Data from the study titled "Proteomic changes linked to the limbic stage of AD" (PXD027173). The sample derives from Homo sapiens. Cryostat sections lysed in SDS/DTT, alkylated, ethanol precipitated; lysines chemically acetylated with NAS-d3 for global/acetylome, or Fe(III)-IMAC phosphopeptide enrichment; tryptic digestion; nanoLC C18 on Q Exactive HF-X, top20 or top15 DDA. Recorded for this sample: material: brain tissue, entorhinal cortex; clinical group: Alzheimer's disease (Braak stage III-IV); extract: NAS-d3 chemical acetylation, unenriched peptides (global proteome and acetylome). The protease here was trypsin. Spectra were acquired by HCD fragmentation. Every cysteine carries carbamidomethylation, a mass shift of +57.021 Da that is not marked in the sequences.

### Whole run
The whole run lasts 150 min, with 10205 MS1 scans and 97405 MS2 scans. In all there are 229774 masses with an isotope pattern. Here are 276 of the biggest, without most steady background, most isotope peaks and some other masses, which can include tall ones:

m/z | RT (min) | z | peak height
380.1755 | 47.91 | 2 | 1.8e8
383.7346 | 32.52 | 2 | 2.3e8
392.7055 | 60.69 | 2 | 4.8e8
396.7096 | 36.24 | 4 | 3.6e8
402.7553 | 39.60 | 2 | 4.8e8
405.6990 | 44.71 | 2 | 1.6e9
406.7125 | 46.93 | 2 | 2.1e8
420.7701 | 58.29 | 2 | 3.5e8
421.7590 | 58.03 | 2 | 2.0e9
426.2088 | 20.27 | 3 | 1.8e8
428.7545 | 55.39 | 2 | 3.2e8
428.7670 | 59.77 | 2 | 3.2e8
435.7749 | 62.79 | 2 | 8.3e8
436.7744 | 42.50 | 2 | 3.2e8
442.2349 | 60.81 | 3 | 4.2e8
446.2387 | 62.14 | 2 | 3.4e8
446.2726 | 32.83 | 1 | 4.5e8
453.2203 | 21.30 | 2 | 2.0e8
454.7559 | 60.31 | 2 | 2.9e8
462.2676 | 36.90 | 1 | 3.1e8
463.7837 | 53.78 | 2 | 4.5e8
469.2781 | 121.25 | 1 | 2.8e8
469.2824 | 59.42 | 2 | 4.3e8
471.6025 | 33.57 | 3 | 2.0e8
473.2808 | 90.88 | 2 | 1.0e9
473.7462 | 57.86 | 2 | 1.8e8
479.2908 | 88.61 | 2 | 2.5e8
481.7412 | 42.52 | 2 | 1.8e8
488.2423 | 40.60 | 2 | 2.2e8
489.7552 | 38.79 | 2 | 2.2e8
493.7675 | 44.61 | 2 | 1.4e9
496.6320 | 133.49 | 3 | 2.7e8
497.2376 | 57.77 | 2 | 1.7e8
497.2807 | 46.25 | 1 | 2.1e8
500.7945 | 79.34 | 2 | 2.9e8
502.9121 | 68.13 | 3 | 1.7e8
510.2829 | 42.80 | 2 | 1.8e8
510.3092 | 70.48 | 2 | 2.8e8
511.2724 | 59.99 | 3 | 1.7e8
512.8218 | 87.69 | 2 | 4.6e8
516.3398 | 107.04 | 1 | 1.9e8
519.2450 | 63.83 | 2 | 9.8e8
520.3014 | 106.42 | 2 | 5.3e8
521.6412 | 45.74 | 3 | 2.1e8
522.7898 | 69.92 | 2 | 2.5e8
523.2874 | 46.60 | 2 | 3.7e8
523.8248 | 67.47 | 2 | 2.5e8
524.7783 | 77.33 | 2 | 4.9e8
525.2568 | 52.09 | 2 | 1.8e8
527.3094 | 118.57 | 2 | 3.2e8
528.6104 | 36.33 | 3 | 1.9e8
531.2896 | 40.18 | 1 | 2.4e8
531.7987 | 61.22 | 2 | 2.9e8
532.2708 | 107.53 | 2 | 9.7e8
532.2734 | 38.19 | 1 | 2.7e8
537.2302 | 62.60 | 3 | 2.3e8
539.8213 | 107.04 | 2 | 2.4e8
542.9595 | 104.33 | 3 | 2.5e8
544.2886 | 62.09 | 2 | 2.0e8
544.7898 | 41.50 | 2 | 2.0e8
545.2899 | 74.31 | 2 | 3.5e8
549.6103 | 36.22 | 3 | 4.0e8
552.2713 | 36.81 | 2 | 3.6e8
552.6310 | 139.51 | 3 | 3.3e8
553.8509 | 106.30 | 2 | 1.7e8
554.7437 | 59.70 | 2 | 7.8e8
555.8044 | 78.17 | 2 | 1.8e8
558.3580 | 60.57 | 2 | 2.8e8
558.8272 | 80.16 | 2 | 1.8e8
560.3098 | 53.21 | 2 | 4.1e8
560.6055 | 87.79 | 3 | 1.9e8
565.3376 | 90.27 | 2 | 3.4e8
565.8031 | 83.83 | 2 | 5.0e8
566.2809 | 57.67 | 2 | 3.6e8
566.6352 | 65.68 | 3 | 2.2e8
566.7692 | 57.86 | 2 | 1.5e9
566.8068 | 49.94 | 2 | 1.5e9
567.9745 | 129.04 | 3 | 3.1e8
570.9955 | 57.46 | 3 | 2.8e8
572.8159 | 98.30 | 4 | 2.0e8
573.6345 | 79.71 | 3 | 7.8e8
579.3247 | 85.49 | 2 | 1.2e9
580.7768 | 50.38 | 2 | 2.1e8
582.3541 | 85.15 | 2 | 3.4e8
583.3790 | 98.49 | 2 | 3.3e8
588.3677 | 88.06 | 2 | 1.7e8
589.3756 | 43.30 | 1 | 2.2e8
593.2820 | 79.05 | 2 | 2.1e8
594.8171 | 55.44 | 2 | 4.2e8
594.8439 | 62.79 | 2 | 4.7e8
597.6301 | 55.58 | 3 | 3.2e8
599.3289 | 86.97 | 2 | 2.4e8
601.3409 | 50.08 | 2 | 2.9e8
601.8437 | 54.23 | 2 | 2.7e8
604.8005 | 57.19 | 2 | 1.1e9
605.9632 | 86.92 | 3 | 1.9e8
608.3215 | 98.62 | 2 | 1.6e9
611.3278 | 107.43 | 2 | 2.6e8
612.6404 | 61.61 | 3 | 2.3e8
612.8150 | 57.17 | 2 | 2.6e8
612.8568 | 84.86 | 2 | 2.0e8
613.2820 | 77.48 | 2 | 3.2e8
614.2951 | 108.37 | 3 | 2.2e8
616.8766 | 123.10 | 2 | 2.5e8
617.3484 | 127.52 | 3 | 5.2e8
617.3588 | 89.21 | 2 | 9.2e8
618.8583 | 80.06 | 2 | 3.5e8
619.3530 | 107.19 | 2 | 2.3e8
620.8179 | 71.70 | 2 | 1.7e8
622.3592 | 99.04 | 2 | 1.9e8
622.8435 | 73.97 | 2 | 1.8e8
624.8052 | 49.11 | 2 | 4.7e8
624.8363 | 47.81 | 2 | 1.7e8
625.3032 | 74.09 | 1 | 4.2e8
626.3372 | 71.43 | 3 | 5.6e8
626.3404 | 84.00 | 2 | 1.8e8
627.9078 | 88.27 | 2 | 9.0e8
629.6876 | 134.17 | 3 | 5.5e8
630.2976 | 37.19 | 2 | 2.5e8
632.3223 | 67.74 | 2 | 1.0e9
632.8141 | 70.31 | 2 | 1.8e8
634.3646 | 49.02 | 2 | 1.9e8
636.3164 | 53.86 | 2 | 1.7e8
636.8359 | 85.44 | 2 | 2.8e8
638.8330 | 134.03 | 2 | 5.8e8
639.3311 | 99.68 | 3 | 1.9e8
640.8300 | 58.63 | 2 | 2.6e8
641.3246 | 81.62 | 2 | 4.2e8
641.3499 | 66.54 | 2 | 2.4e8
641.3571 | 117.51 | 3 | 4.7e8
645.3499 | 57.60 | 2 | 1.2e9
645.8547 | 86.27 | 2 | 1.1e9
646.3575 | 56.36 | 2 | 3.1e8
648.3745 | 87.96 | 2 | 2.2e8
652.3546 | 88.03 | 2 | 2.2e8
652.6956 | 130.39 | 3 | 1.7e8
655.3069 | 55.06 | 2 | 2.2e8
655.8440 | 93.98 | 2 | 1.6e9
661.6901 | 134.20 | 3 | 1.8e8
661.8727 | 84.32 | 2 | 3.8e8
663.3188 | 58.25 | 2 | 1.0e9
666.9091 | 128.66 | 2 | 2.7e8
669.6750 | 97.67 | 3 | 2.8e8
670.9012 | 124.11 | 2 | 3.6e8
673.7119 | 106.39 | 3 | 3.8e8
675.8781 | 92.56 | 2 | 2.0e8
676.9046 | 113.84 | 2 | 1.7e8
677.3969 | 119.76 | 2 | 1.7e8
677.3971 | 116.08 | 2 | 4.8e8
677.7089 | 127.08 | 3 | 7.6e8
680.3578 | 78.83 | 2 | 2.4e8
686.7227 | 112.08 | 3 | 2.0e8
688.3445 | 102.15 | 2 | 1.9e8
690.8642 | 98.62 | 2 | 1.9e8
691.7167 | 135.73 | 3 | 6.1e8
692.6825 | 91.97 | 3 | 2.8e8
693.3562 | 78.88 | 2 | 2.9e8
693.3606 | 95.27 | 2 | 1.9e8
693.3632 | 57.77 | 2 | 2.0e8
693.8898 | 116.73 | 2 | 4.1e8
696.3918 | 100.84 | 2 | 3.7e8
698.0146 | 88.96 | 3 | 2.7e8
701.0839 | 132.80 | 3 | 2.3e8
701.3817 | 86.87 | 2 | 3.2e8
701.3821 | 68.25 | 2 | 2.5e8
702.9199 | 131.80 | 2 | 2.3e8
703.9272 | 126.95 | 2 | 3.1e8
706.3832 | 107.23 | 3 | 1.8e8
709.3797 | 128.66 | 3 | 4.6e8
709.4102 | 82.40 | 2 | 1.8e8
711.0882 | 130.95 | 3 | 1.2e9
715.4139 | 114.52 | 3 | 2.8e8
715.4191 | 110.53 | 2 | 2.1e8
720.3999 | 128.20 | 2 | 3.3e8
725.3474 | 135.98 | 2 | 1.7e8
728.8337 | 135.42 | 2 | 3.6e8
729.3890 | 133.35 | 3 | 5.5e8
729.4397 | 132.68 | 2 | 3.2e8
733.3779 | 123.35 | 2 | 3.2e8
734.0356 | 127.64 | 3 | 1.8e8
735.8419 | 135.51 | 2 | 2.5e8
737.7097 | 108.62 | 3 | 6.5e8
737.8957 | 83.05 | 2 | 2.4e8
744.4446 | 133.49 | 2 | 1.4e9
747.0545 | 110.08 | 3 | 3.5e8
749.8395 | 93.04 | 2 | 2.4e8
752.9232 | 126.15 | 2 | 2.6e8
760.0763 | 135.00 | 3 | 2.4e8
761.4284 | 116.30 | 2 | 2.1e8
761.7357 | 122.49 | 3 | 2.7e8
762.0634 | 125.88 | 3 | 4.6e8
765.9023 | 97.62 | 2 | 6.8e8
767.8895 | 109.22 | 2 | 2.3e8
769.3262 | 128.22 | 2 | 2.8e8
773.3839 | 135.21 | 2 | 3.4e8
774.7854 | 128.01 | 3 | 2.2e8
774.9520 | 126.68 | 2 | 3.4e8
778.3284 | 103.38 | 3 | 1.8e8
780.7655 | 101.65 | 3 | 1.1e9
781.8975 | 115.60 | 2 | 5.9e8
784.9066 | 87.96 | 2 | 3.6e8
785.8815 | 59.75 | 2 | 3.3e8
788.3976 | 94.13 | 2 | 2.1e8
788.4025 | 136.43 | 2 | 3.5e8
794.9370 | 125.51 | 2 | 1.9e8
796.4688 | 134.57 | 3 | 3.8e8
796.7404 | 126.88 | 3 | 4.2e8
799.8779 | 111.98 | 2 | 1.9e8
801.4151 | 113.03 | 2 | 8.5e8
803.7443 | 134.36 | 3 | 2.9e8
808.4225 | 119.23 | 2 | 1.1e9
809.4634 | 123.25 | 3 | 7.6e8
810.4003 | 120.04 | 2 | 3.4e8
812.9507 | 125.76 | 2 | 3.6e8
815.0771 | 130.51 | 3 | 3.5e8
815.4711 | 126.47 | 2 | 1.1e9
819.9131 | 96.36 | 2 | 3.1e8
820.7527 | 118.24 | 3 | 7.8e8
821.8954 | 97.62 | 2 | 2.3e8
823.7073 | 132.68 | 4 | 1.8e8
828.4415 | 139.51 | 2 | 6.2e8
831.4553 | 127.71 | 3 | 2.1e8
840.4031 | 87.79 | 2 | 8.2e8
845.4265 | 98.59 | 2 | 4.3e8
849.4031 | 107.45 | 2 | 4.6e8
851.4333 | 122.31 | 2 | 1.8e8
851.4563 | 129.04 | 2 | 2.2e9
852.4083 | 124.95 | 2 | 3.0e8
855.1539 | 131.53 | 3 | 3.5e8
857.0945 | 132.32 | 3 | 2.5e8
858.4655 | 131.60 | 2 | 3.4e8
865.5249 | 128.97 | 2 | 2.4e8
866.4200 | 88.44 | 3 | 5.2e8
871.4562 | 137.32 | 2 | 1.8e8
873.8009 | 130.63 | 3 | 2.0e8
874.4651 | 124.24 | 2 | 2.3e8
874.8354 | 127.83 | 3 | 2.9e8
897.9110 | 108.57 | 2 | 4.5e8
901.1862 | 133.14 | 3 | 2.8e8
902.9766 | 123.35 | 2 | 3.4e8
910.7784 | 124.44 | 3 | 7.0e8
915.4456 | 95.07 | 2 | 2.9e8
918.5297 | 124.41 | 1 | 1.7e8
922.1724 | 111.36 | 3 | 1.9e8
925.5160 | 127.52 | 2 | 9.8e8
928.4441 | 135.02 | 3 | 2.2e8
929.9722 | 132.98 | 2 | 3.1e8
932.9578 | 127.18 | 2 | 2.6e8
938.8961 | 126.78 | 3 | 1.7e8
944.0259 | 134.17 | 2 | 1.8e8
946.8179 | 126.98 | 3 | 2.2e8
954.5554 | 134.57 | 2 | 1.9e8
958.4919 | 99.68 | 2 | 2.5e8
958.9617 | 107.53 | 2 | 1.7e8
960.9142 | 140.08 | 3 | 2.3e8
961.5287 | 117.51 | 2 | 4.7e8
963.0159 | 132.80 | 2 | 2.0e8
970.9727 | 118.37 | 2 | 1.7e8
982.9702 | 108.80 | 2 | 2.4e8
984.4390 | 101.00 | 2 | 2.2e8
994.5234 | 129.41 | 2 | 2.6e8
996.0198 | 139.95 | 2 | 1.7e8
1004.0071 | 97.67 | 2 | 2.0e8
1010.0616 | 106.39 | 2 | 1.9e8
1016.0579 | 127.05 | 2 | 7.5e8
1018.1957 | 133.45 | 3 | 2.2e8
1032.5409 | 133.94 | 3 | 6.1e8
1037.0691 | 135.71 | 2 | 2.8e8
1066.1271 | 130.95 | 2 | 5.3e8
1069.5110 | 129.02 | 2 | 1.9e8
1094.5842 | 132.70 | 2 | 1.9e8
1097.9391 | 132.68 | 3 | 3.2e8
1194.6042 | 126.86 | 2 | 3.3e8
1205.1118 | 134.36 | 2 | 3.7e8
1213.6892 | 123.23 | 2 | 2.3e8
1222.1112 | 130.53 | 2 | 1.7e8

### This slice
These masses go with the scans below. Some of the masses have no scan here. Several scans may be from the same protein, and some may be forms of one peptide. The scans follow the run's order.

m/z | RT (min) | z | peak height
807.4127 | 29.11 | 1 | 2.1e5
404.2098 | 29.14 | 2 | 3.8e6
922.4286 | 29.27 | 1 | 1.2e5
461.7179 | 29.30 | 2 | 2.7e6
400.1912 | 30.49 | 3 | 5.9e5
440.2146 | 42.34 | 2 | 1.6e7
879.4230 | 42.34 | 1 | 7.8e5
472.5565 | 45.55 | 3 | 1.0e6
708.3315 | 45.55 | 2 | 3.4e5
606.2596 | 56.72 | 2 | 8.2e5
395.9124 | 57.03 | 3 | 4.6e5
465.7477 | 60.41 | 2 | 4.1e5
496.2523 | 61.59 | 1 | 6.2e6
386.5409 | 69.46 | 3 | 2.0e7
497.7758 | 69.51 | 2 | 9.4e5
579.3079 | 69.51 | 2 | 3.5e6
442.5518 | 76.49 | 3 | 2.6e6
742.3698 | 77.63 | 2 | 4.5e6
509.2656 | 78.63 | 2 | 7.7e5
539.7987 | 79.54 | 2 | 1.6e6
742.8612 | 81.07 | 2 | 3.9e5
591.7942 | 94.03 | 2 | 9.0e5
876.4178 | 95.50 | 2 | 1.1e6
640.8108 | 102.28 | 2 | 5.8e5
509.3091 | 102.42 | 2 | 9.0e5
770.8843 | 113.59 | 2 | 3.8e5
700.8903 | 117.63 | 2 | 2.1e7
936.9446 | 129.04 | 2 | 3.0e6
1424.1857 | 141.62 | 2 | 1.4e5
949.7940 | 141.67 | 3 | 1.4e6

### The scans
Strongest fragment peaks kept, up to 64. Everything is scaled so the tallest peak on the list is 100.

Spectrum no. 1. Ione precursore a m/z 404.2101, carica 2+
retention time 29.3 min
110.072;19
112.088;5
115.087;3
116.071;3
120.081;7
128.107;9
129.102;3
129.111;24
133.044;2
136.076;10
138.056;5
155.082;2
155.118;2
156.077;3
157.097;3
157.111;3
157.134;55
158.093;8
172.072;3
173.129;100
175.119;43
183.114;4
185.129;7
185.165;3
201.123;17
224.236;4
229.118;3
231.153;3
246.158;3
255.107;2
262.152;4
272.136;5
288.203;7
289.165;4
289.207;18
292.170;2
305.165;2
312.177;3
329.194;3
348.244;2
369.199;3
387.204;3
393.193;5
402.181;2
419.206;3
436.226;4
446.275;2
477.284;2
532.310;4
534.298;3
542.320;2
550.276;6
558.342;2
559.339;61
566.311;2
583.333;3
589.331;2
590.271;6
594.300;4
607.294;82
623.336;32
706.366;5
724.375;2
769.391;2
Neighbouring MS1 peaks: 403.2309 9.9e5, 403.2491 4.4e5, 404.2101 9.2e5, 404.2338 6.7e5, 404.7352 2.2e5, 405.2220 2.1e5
Possible peptides: {"TVGNFNR": 0.99}
Fragment assignments:
112.088 → imm R-NH3
120.081 → imm F
129.102 → int(VG-CO)
157.097 → int(VG)
158.093 → y1-NH3
172.072 → int(GN)
173.129 → a2
175.119 → y1
183.114 → b2-H2O
201.123 → b2
272.136 → y2-NH3
289.165 → y2
419.206 → y3-NH3
436.226 → y3
550.276 → y4
590.271 → y5-NH3
607.294 → y5
706.366 → y6

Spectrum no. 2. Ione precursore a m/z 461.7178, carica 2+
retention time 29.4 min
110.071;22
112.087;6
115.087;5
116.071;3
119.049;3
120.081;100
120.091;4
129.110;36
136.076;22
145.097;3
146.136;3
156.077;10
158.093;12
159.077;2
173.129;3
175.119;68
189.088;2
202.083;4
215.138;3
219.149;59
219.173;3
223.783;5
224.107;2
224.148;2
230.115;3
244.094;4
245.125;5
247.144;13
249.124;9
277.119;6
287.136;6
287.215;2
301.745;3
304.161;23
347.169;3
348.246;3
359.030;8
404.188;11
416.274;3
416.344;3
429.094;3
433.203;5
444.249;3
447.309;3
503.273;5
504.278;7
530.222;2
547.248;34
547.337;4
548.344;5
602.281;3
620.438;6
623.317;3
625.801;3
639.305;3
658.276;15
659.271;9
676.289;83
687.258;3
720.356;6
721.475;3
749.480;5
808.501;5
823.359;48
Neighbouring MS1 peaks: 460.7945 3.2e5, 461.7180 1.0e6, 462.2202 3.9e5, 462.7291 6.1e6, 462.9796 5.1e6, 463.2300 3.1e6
Possible peptides: {"VFENEER": 0.99}
Fragment assignments:
112.087 → imm R-NH3
120.081 → imm F
158.093 → y1-NH3
175.119 → y1
219.149 → a2
244.094 → int(EN)
247.144 → b2
249.124 → int(FE-CO)
277.119 → int(FE)
287.136 → y2-NH3
304.161 → y2
433.203 → y3
530.222 → y4-NH3
547.248 → y4
658.276 → y5-H2O
676.289 → y5
823.359 → y6

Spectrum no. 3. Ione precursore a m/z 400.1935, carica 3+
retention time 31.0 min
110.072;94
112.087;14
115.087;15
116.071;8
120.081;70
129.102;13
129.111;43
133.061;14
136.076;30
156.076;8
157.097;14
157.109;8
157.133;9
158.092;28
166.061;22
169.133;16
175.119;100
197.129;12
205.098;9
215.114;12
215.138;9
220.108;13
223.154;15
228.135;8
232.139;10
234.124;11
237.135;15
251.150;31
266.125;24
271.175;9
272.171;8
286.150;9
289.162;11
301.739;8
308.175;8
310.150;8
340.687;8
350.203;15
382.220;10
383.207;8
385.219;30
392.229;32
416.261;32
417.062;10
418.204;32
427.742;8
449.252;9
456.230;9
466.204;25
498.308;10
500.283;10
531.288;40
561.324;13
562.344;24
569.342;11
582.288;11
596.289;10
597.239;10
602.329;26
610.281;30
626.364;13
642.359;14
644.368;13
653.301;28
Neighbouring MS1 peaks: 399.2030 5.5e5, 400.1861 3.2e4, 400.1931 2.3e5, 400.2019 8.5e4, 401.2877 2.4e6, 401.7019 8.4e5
Possible peptides: {"HQAEMALNER": 0.99}
Fragment assignments:
110.072 → imm H
112.087 → imm R-NH3
157.109 → y1-H2O
158.092 → y1-NH3
175.119 → y1
266.125 → b2
286.150 → y2-H2O
418.204 → y3
466.204 → b4
531.288 → y4
597.239 → b5
602.329 → y5
Probable second peptide in the scan: RLDIAGR (2+), giving y2 232.139, b3 385.219, y4 416.261, b5 569.342, b6 626.364, y6 644.368

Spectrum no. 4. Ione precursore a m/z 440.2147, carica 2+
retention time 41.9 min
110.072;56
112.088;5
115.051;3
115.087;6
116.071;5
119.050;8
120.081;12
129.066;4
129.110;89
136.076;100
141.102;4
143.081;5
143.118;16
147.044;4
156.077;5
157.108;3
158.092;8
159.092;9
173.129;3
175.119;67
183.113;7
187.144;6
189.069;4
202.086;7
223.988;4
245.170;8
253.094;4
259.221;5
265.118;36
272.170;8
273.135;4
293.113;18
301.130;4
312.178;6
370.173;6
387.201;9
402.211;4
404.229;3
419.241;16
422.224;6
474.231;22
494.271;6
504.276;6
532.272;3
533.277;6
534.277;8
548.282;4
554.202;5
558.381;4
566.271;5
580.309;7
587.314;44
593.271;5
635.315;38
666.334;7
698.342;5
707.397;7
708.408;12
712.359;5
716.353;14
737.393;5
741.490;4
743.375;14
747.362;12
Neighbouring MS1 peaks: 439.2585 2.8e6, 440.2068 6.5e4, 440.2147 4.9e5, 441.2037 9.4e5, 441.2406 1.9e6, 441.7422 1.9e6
Possible peptides: {"YEISPDR": 0.99}
Fragment assignments:
112.088 → imm R-NH3
136.076 → imm Y
157.108 → y1-H2O
158.092 → y1-NH3
175.119 → y1
265.118 → a2
293.113 → b2
370.173 → y3-NH3
387.201 → y3
474.231 → y4
587.314 → y5
698.342 → y6-H2O
716.353 → y6

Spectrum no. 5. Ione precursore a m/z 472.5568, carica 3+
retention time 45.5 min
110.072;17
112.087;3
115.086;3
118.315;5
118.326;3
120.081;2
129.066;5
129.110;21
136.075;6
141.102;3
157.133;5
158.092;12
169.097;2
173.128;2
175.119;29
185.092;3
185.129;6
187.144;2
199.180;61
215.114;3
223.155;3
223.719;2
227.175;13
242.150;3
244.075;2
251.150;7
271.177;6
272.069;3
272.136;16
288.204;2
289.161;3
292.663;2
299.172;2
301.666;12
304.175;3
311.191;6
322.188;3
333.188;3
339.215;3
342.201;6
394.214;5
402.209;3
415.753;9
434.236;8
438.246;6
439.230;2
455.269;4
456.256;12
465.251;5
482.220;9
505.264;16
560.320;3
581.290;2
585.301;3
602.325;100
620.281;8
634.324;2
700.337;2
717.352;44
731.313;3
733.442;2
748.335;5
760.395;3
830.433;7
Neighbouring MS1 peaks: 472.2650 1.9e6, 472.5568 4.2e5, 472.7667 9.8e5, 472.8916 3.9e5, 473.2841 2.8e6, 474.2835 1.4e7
Possible peptides: {"HLACVSQDGCLR": 0.99}
Fragment assignments:
110.072 → imm H
112.087 → imm R-NH3
158.092 → y1-NH3
175.119 → y1
223.155 → a2
251.150 → b2
271.177 → y2-NH3
288.204 → y2
304.175 → b3-H2O
322.188 → b3
482.220 → b4
505.264 → y4
581.290 → b5
620.281 → y5
731.313 → y6-NH3
748.335 → y6

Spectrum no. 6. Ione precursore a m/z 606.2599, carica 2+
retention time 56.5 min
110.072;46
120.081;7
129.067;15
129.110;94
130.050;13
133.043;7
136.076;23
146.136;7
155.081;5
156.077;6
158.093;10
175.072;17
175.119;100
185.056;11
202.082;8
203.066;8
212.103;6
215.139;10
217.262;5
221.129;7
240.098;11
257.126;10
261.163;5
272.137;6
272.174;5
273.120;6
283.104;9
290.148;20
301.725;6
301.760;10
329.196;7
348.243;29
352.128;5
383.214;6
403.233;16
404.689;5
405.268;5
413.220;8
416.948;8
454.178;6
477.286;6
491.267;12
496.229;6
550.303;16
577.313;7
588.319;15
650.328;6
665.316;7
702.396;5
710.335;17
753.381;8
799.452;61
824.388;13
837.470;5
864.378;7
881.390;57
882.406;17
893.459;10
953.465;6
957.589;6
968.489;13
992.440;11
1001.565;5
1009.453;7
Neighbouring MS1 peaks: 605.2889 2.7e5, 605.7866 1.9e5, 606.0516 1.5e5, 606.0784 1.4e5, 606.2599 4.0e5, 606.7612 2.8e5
Possible peptides: {"DSQGNCFIDR": 0.99}
Fragment assignments:
120.081 → imm F
133.043 → imm C(cam)
158.093 → y1-NH3
175.072 → a2
175.119 → y1
185.056 → b2-H2O
203.066 → b2
272.137 → y2-H2O
273.120 → y2-NH3
290.148 → y2
403.233 → y3
496.229 → y8-H2O++
550.303 → y4
710.335 → y5
824.388 → y6
864.378 → y7-NH3
881.390 → y7
992.440 → y8-NH3
1009.453 → y8

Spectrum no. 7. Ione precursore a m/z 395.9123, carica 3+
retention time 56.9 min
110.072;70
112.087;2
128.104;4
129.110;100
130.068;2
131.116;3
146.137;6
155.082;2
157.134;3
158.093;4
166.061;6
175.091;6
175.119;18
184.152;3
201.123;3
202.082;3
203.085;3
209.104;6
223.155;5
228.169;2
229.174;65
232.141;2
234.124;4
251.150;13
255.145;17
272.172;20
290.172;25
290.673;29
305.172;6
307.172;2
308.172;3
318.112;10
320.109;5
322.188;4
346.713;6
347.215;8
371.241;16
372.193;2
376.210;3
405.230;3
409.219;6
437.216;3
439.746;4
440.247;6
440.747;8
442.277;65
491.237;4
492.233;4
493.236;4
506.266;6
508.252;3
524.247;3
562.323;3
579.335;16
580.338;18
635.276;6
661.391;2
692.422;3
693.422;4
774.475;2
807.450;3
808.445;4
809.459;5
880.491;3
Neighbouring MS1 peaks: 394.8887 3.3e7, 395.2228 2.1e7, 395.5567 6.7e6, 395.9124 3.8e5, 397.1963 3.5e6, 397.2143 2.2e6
Possible peptides: {"IAQVLVHLHR": 0.35}
Fragment assignments:
110.072 → imm H
112.087 → imm R-NH3
157.134 → a2
158.093 → y1-NH3
175.119 → y1
562.323 → y4
661.391 → y5
774.475 → y6

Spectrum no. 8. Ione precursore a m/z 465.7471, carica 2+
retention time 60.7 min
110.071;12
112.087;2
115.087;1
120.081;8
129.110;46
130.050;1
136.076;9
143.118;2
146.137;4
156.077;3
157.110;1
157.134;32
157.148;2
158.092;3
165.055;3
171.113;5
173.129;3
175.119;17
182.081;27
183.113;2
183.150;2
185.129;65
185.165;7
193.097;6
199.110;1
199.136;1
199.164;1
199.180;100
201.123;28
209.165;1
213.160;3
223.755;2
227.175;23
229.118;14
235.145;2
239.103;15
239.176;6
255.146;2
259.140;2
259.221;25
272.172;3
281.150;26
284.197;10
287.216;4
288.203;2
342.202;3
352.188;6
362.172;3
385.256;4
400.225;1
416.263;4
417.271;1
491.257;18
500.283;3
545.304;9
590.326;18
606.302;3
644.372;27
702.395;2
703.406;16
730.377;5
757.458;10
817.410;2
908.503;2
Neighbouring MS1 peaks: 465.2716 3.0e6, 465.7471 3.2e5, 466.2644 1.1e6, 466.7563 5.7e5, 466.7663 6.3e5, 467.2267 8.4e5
Possible peptides: {"LSTEDLPR": 0.90}
Fragment assignments:
112.087 → imm R-NH3
157.110 → y1-H2O
158.092 → y1-NH3
173.129 → a2
175.119 → y1
183.113 → b2-H2O
201.123 → b2
255.146 → y2-NH3
272.172 → y2
385.256 → y3
500.283 → y4
730.377 → y6
817.410 → y7

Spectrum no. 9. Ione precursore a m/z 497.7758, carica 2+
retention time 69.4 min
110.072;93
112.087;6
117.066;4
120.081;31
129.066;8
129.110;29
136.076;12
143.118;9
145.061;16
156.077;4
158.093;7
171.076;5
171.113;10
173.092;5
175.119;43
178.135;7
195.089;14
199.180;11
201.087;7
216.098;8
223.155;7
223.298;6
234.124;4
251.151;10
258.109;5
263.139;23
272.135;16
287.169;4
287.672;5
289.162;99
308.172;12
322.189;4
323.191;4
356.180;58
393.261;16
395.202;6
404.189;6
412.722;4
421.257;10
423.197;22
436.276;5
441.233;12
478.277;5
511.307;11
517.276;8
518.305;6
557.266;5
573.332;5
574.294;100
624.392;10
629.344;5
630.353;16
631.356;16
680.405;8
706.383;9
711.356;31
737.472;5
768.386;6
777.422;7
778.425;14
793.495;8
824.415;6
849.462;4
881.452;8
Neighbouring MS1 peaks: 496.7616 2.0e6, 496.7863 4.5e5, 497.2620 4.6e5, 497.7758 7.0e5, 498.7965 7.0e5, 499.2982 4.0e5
Possible peptides: {"LGLHGLDNR": 0.99}
Fragment assignments:
110.072 → imm H
112.087 → imm R-NH3
143.118 → a2
158.093 → y1-NH3
171.113 → b2
175.119 → y1
195.089 → int(HG)
223.155 → int(LH-CO)
251.151 → int(LH)
272.135 → y2-NH3
289.162 → y2
308.172 → int(GLH)
356.180 → y6++
393.261 → a4
404.189 → y3
412.722 → y7++
421.257 → b4
423.197 → int(HGLD)
441.233 → y8++
478.277 → b5
517.276 → y4
557.266 → y5-NH3
574.294 → y5
706.383 → b7
711.356 → y6
881.452 → y8

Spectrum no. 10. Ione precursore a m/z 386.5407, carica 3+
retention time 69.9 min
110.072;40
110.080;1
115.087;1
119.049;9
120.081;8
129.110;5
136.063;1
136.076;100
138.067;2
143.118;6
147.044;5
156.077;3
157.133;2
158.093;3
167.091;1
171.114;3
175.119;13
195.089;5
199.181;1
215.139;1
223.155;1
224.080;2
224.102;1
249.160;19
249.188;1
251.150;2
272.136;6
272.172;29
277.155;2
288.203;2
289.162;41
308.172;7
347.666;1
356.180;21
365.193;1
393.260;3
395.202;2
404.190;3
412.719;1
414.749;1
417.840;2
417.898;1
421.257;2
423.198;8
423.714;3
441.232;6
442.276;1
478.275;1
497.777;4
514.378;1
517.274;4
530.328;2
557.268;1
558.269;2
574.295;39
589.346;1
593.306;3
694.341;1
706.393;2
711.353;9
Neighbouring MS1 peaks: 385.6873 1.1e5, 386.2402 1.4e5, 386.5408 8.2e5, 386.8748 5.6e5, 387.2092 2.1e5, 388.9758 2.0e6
Relative to scan 9, the neutral mass is about 163.06 Da heavier. The peaks in common include that scan's y2, y3, y4, y5, y6, y6++, y7++ and y8++.
Possible peptides: {"YLGLHGLDNR": 0.99}
Fragment assignments:
110.072 → imm H
136.076 → imm Y
143.118 → int(LG-CO)
158.093 → y1-NH3
171.114 → int(LG)
175.119 → y1
195.089 → int(HG)
223.155 → int(LH-CO)
249.160 → a2
251.150 → int(LH)
272.136 → y2-NH3
277.155 → b2
289.162 → y2
308.172 → int(GLH)
347.666 → y6-NH3++
356.180 → y6++
365.193 → int(GLHG)
404.190 → y3
412.719 → y7++
421.257 → int(LGLH)
423.198 → int(HGLD)
441.232 → y8++
497.777 → y9++
517.274 → y4
557.268 → y5-NH3
574.295 → y5
711.353 → y6

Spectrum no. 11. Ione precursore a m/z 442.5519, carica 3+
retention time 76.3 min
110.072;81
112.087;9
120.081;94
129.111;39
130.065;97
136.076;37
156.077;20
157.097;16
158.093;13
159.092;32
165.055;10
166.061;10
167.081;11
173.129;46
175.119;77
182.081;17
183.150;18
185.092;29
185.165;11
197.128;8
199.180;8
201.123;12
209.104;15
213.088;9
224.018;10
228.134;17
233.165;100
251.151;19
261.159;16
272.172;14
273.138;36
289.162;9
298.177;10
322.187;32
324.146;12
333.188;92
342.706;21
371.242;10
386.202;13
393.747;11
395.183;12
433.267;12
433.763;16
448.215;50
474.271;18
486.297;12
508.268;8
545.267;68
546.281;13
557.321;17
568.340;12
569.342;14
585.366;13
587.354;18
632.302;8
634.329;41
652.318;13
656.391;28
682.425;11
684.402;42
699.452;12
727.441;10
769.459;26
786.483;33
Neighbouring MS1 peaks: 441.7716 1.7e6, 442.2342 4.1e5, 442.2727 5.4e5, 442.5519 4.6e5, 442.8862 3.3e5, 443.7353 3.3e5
Possible peptides: {"IAHWWSPDGTR": 0.99}
Fragment assignments:
110.072 → imm H
112.087 → imm R-NH3
158.093 → y1-NH3
159.092 → imm W
175.119 → y1
273.138 → y5++
322.187 → b3
333.188 → y3
395.183 → int(AHW)
448.215 → y4
508.268 → b4
545.267 → y5
632.302 → y6

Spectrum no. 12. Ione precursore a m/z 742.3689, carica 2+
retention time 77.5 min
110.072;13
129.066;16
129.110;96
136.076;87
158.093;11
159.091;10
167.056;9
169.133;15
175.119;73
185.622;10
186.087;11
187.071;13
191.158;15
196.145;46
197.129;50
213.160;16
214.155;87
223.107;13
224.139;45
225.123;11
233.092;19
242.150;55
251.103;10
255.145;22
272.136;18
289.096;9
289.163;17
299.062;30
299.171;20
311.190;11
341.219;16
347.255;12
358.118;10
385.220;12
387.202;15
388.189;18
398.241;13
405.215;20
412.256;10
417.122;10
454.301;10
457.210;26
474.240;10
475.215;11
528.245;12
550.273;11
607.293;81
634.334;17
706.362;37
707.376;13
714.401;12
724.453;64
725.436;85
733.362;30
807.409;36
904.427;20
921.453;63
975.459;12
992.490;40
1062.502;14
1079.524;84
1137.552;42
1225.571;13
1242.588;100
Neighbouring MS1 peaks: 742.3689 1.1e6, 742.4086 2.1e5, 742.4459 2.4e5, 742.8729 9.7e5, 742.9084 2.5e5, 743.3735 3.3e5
Compared with scan 1, the neutral mass is about 676.32 Da heavier. Recurring here: scan 1's y1, y2, y4, y5 and y6.
Possible peptides: {"QLYSANTVGNFNR": 0.99}
Fragment assignments:
136.076 → imm Y
158.093 → y1-NH3
175.119 → y1
186.087 → int(AN)
214.155 → a2
223.107 → int(YS-CO)
224.139 → b2-H2O
225.123 → b2-NH3
233.092 → int(YS-H2O)
242.150 → b2
251.103 → int(YS)
272.136 → y2-NH3
289.163 → y2
387.202 → b3-H2O
388.189 → b3-NH3
405.215 → b3
475.215 → b4-NH3
550.273 → y4
607.293 → y5
706.362 → y6
733.362 → parent-H2O++
807.409 → y7
904.427 → y8-NH3
921.453 → y8
975.459 → y9-NH3
992.490 → y9
1062.502 → y10-NH3
1079.524 → y10
1242.588 → y11

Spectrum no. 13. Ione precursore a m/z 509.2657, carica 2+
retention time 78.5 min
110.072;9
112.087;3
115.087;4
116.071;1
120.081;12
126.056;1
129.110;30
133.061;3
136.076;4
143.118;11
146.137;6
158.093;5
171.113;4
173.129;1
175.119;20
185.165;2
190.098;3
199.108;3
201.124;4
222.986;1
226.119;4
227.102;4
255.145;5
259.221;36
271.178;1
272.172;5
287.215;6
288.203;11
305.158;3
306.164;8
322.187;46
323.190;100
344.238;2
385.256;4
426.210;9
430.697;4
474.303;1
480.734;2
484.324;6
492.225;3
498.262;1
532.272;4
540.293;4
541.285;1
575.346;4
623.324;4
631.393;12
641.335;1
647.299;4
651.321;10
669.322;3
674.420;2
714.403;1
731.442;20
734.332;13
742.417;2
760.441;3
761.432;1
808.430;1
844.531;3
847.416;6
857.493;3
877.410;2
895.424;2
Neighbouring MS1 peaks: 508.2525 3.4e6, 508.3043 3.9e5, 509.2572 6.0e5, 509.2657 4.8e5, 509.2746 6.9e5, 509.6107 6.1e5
Possible peptides: {"GLLSDEDLR": 0.99}
Fragment assignments:
112.087 → imm R-NH3
143.118 → a2
158.093 → y1-NH3
171.113 → b2
175.119 → y1
271.178 → y2-NH3
288.203 → y2
532.272 → y4
647.299 → y5
734.332 → y6
847.416 → y7
Probable second peptide in the scan: ESARPQPEFVLPR (3+), giving y2 272.172, y3 385.256, y4 484.324, y5 631.393, y7 857.493, b8 895.424

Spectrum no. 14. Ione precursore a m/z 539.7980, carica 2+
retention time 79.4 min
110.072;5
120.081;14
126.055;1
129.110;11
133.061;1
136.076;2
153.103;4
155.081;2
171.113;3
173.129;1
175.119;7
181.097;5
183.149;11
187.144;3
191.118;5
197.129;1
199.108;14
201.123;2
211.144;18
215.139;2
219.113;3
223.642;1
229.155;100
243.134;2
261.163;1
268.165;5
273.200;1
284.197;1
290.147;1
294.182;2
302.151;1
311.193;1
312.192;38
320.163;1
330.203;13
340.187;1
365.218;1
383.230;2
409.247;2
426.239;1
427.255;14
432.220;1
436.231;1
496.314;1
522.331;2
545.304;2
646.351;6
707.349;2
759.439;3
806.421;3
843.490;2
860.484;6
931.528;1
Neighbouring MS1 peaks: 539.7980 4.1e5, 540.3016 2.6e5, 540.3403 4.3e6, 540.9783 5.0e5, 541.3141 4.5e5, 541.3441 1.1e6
Possible peptides: {"FATLTLQER": 0.99}
Fragment assignments:
120.081 → imm F
175.119 → y1
191.118 → a2
219.113 → b2
302.151 → b3-H2O
320.163 → b3
432.220 → y3
545.304 → y4
646.351 → y5
759.439 → y6
860.484 → y7
931.528 → y8

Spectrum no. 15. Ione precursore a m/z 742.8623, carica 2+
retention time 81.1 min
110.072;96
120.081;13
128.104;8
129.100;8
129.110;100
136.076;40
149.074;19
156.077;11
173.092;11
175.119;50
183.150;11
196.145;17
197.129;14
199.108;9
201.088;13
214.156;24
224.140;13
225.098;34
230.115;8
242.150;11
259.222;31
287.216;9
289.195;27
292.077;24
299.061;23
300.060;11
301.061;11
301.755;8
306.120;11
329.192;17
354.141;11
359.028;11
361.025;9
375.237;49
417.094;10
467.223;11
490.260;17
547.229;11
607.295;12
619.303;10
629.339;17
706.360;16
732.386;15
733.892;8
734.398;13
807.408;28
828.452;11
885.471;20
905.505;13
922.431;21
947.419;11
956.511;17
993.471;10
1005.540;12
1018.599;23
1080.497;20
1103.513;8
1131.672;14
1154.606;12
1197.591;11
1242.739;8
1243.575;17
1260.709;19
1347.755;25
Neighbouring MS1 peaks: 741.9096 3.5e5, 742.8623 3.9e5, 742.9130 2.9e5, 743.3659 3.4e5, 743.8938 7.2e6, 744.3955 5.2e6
Against scan 12, this peptide measures about 0.99 Da heavier. Shared peaks include scan 12's b2, y1, y5, y6 and y7. Moved by the same mass: that scan's y8 to 922.431, y9 to 993.471, y10 to 1080.497, y11 to 1243.575.
Possible peptides: {"QLYSAN[+0.9840]TVGNFNR": 0.99}
Fragment assignments:
120.081 → imm F
136.076 → imm Y
175.119 → y1
214.156 → a2
224.140 → b2-H2O
242.150 → b2
607.295 → y5
706.360 → y6
807.408 → y7
922.431 → y8
993.471 → y9
1080.497 → y10
1243.575 → y11

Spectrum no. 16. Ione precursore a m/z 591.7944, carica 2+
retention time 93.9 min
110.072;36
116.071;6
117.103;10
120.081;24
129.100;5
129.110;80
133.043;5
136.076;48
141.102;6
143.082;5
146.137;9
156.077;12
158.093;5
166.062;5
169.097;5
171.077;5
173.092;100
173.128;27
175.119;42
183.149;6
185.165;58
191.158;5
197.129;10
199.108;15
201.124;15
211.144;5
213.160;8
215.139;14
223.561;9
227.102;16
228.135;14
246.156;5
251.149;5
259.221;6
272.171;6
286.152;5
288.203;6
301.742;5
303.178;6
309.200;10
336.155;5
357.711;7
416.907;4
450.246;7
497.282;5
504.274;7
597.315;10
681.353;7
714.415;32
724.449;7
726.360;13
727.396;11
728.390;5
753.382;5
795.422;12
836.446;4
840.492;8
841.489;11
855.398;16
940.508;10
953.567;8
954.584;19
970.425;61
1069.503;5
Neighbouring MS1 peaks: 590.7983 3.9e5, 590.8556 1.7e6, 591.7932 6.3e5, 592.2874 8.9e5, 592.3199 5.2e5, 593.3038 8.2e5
Possible peptides: {"LVDEEFFQR": 0.99}
Fragment assignments:
120.081 → imm F
158.093 → y1-NH3
175.119 → y1
185.165 → a2
213.160 → b2
286.152 → y2-NH3
303.178 → y2
450.246 → y3
597.315 → y4
726.360 → y5
855.398 → y6
970.425 → y7
1069.503 → y8

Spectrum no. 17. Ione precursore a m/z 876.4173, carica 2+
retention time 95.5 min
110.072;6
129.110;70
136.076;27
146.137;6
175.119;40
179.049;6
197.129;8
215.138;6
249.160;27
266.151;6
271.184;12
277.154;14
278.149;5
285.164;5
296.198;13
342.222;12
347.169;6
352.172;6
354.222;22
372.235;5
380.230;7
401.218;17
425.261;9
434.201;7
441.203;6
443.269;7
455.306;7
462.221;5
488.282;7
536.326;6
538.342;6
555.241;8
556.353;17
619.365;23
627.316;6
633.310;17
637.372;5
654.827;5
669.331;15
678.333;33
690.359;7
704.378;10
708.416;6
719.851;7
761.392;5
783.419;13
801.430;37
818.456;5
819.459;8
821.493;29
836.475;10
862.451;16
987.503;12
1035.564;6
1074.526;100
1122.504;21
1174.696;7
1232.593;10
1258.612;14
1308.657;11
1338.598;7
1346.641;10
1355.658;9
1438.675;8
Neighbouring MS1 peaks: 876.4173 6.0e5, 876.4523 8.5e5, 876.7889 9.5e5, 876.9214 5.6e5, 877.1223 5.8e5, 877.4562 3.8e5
Possible peptides: {"YLENGTPDTAAMALER": 0.99}
Fragment assignments:
136.076 → imm Y
175.119 → y1
249.160 → a2
277.154 → b2
488.282 → y4
690.359 → y6
761.392 → y7
862.451 → y8
1074.526 → y10
1232.593 → y12
1346.641 → y13

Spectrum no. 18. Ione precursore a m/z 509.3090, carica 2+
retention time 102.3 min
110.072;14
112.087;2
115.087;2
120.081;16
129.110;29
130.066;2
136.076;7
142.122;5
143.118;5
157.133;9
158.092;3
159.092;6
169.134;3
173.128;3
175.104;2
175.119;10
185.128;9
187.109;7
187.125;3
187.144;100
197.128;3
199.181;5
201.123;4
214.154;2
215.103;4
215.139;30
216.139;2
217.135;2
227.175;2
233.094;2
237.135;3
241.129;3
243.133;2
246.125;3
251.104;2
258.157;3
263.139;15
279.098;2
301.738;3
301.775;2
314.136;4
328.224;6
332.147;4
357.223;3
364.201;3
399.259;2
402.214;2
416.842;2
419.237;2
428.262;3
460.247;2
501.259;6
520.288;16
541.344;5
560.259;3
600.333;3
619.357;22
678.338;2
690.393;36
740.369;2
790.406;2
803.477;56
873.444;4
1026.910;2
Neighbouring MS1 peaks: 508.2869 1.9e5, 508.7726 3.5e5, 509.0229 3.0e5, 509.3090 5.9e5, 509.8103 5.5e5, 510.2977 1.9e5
Possible peptides: {"TILAVTRPF": 0.90, "TLLAVTRPF": 0.10}
Fragment assignments under the best match:
112.087 → imm R-NH3
120.081 → imm F
157.133 → int(LA-CO)
173.128 → int(VT-CO)
185.128 → int(LA)
187.144 → a2
197.128 → b2-H2O
199.181 → int(IL-CO)
201.123 → int(VT)
215.139 → b2
227.175 → int(IL)
258.157 → int(TR)
263.139 → y2
328.224 → b3
357.223 → int(VTR)
399.259 → b4
402.214 → y3-NH3
419.237 → y3
428.262 → int(AVTR)
520.288 → y4
619.357 → y5
690.393 → y6
803.477 → y7

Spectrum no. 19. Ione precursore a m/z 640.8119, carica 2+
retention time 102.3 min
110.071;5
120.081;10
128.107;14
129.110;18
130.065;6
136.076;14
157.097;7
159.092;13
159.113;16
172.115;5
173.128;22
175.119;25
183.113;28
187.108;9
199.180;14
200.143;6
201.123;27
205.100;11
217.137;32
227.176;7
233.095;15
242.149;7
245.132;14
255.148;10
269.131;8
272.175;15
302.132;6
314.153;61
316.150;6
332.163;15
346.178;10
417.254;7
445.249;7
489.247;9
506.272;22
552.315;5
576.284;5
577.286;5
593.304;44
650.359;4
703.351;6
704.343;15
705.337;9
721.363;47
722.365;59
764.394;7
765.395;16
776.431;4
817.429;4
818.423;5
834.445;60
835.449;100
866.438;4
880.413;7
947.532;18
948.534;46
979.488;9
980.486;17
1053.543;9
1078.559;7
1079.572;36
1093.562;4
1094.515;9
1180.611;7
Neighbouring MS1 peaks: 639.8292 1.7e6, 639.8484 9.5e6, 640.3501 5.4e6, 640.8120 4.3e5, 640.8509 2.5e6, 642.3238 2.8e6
Possible peptides: {"SVDVDDFINTR": 0.80}
Fragment assignments:
120.081 → imm F
159.113 → a2
175.119 → y1
187.108 → b2
302.132 → b3
650.359 → y5
765.395 → y6
880.413 → y7
979.488 → y8
1094.515 → y9

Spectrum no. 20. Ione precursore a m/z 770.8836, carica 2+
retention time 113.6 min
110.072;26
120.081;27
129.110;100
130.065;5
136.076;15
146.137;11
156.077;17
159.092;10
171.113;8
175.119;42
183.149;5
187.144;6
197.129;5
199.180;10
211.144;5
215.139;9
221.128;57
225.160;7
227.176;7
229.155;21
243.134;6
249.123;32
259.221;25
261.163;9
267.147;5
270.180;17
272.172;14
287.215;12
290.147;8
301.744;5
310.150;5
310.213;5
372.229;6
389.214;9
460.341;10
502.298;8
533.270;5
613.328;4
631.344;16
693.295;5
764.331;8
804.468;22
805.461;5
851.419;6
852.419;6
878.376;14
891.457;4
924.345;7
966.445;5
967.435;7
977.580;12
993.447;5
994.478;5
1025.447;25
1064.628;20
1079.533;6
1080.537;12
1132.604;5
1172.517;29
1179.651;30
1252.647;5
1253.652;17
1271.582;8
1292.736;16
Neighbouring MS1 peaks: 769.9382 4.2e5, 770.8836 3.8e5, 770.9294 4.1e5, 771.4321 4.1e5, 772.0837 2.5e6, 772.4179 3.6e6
Possible peptides: {"LGVVFFNACEAASR": 0.99}
Fragment assignments:
120.081 → imm F
171.113 → b2
175.119 → y1
270.180 → b3
533.270 → y5
693.295 → y6
764.331 → y7
878.376 → y8
1025.447 → y9
1172.517 → y10
1271.582 → y11

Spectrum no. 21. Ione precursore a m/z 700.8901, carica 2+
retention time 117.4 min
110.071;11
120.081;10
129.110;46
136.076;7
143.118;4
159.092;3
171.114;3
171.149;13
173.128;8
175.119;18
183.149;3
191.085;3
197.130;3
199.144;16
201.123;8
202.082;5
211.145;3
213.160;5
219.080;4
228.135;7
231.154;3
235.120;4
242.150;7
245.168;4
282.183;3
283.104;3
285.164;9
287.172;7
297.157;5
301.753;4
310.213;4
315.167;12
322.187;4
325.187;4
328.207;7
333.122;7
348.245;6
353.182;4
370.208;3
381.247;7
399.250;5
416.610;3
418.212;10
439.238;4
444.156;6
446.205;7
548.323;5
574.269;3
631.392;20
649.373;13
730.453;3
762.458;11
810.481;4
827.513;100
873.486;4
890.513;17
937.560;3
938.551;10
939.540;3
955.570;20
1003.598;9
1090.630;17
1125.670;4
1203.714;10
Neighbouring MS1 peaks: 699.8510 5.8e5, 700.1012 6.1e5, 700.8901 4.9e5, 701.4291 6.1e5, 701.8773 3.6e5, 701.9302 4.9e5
Possible peptides: {"MSGGLQPVPIVFR": 0.99}
Fragment assignments:
120.081 → imm F
175.119 → y1
191.085 → a2
202.082 → int(SGG)
219.080 → b2
228.135 → int(GGL)
310.213 → int(VPI)
315.167 → int(SGGL)
322.187 → y2
325.187 → int(QPV)
333.122 → b4
418.212 → a5
446.205 → b5
574.269 → b6
631.392 → y5
730.453 → y6
810.481 → y7-NH3
827.513 → y7
938.551 → y8-NH3
955.570 → y8
1125.670 → y10

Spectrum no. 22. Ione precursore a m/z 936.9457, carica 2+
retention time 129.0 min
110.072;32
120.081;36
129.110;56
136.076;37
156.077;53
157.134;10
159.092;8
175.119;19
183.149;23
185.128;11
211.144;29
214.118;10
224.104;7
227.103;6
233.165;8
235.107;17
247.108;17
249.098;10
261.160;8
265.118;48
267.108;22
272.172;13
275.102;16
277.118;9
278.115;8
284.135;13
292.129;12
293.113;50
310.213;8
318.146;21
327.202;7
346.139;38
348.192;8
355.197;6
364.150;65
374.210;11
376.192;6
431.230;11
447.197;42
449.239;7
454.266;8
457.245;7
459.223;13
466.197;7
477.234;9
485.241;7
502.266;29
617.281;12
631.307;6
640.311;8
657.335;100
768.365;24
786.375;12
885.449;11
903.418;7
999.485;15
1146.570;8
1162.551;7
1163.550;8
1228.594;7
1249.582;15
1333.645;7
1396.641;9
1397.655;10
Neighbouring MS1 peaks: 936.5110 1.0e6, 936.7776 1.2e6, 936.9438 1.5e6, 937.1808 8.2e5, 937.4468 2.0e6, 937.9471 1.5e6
Possible peptides: {"EYALFSYNVEPIYQH": 0.99}
Fragment assignments:
110.072 → imm H
120.081 → imm F
136.076 → imm Y
156.077 → y1
157.134 → int(AL-CO)
183.149 → int(PI-CO)
185.128 → int(AL)
211.144 → int(PI)
214.118 → int(NV)
227.103 → int(EP)
233.165 → int(LF-CO)
235.107 → int(YA)
261.160 → int(LF)
265.118 → a2
267.108 → y2-NH3
275.102 → b2-H2O
278.115 → int(YN)
284.135 → y2
292.129 → int(YQ)
293.113 → b2
346.139 → b3-H2O
348.192 → int(YAL)
364.150 → b3
447.197 → y3
449.239 → a4
459.223 → b4-H2O
477.234 → b4
502.266 → int(PIYQ)
640.311 → y5-NH3
657.335 → y5
768.365 → y6-H2O
786.375 → y6
885.449 → y7
999.485 → y8
1162.551 → y9
1163.550 → y9 M+1
1249.582 → y10
1396.641 → y11
1397.655 → y11 M+1

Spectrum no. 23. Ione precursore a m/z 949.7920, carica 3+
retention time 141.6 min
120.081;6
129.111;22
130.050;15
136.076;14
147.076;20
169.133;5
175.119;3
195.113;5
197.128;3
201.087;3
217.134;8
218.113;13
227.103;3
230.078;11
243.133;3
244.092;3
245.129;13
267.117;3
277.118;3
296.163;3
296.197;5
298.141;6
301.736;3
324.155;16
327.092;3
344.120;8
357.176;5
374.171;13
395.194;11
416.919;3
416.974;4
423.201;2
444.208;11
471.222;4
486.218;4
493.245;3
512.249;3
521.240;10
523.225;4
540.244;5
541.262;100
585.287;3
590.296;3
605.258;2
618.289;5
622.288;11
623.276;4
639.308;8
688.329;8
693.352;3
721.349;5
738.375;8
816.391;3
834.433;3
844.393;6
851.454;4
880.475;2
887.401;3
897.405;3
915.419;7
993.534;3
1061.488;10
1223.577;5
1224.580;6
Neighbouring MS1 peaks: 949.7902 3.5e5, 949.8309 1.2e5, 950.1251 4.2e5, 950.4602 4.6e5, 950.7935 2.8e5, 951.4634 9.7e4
Possible peptides: {"DNNPVVVLENELMYGVPFEFPPEAQ": 0.99}
Fragment assignments:
120.081 → imm F
130.050 → y1-NH3
136.076 → imm Y
147.076 → y1
169.133 → int(PV-CO)
195.113 → int(PP)
197.128 → int(PV)
201.087 → y2-NH3
217.134 → int(PF-CO)
218.113 → y2
227.103 → int(PE)
230.078 → b2
243.133 → int(LE)
244.092 → int(EN)
245.129 → int(PF)
277.118 → int(FE)
296.197 → int(PVV)
298.141 → int(PEA)
324.155 → int(PPE)
327.092 → b3-NH3
344.120 → b3
357.176 → int(LEN)
374.171 → int(ELM)
395.194 → int(PPEA)
444.208 → y4
471.222 → int(EFPP)
486.218 → int(LENE)
512.249 → a5
521.240 → int(PFEF)
540.244 → b5
541.262 → y5
618.289 → int(PFEFP)
622.288 → b6-NH3
639.308 → b6
688.329 → y6
721.349 → b7-NH3
738.375 → b7
834.433 → b8-NH3
851.454 → b8
1061.488 → y9
1223.577 → b11
1224.580 → b11 M+1

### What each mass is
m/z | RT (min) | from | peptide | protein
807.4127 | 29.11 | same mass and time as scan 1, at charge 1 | TVGNFNR | DPP6
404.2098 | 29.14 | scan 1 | TVGNFNR | DPP6
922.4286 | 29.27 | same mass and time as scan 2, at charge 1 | VFENEER | NAPG
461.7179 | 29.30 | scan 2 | VFENEER | NAPG
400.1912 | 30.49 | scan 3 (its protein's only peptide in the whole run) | HQAEMALNER | NCK1 (rests on one peptide)
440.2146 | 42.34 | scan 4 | YEISPDR | DPP6
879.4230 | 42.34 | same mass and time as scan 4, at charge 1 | YEISPDR | DPP6
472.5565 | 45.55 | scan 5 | HLACVSQDGCLR | DMWD
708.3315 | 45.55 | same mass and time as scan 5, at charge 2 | HLACVSQDGCLR | DMWD
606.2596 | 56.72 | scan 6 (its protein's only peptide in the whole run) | DSQGNCFIDR | KCTD21 (rests on one peptide)
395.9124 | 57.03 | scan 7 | IAQVLVHLHR (only a guess) | NAPG, if the peptide is right
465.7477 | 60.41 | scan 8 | LSTEDLPR | DPP6
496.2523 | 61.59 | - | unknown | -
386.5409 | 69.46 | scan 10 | YLGLHGLDNR | DPP6
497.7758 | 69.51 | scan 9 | LGLHGLDNR | DPP6
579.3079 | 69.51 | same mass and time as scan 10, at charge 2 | YLGLHGLDNR | DPP6
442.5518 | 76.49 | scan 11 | IAHWWSPDGTR | DPP6
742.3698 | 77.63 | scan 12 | QLYSANTVGNFNR | DPP6
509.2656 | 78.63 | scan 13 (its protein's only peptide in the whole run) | GLLSDEDLR | DNAJC30 (rests on one peptide)
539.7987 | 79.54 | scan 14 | FATLTLQER | DMWD
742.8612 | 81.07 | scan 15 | QLYSAN[+0.9840]TVGNFNR | DPP6
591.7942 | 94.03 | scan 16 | LVDEEFFQR | MAP1S
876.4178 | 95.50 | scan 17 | YLENGTPDTAAMALER | NAPG
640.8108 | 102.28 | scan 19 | SVDVDDFINTR (uncertain) | CDH11, if the peptide is right
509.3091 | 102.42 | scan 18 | TILAVTRPF | PRUNE2 (or a close relative)
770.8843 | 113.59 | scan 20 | LGVVFFNACEAASR | MAP1S
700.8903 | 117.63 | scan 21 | MSGGLQPVPIVFR | PDHB
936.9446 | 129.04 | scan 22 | EYALFSYNVEPIYQH | DPP6
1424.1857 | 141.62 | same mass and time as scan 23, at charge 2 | DNNPVVVLENELMYGVPFEFPPEAQ | PDHB
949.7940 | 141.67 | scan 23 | DNNPVVVLENELMYGVPFEFPPEAQ | PDHB

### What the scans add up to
- Scans 1, 4, 8, 9, 10, 11, 12, 15 and 22: 8 peptides of A-type potassium channel modulatory protein DPP6 (DPP6, P42658). These scans cover residues 192-213, 302-312, 503-510, 513-525 and 756-765 of its 865 residues.
- Scans 2 and 17: 2 peptides of Gamma-soluble NSF attachment protein (NAPG, Q99747). These scans cover residues 105-120 and 143-149 of its 312 residues. Scan 7 may belong here too.
- Scans 5 and 14: 2 peptides of Dystrophia myotonica WD repeat-containing protein (DMWD, Q09019). These scans cover residues 298-309 and 523-531 of its 674 residues.
- Scans 16 and 20: 2 peptides of Microtubule-associated protein 1S (MAP1S, Q66K74). These scans cover residues 334-347 and 962-970 of its 1059 residues.
- Scans 21 and 23: 2 peptides of Pyruvate dehydrogenase E1 component subunit beta, mitochondrial (PDHB, P11177). These scans cover residues 133-145 and 193-217 of its 359 residues.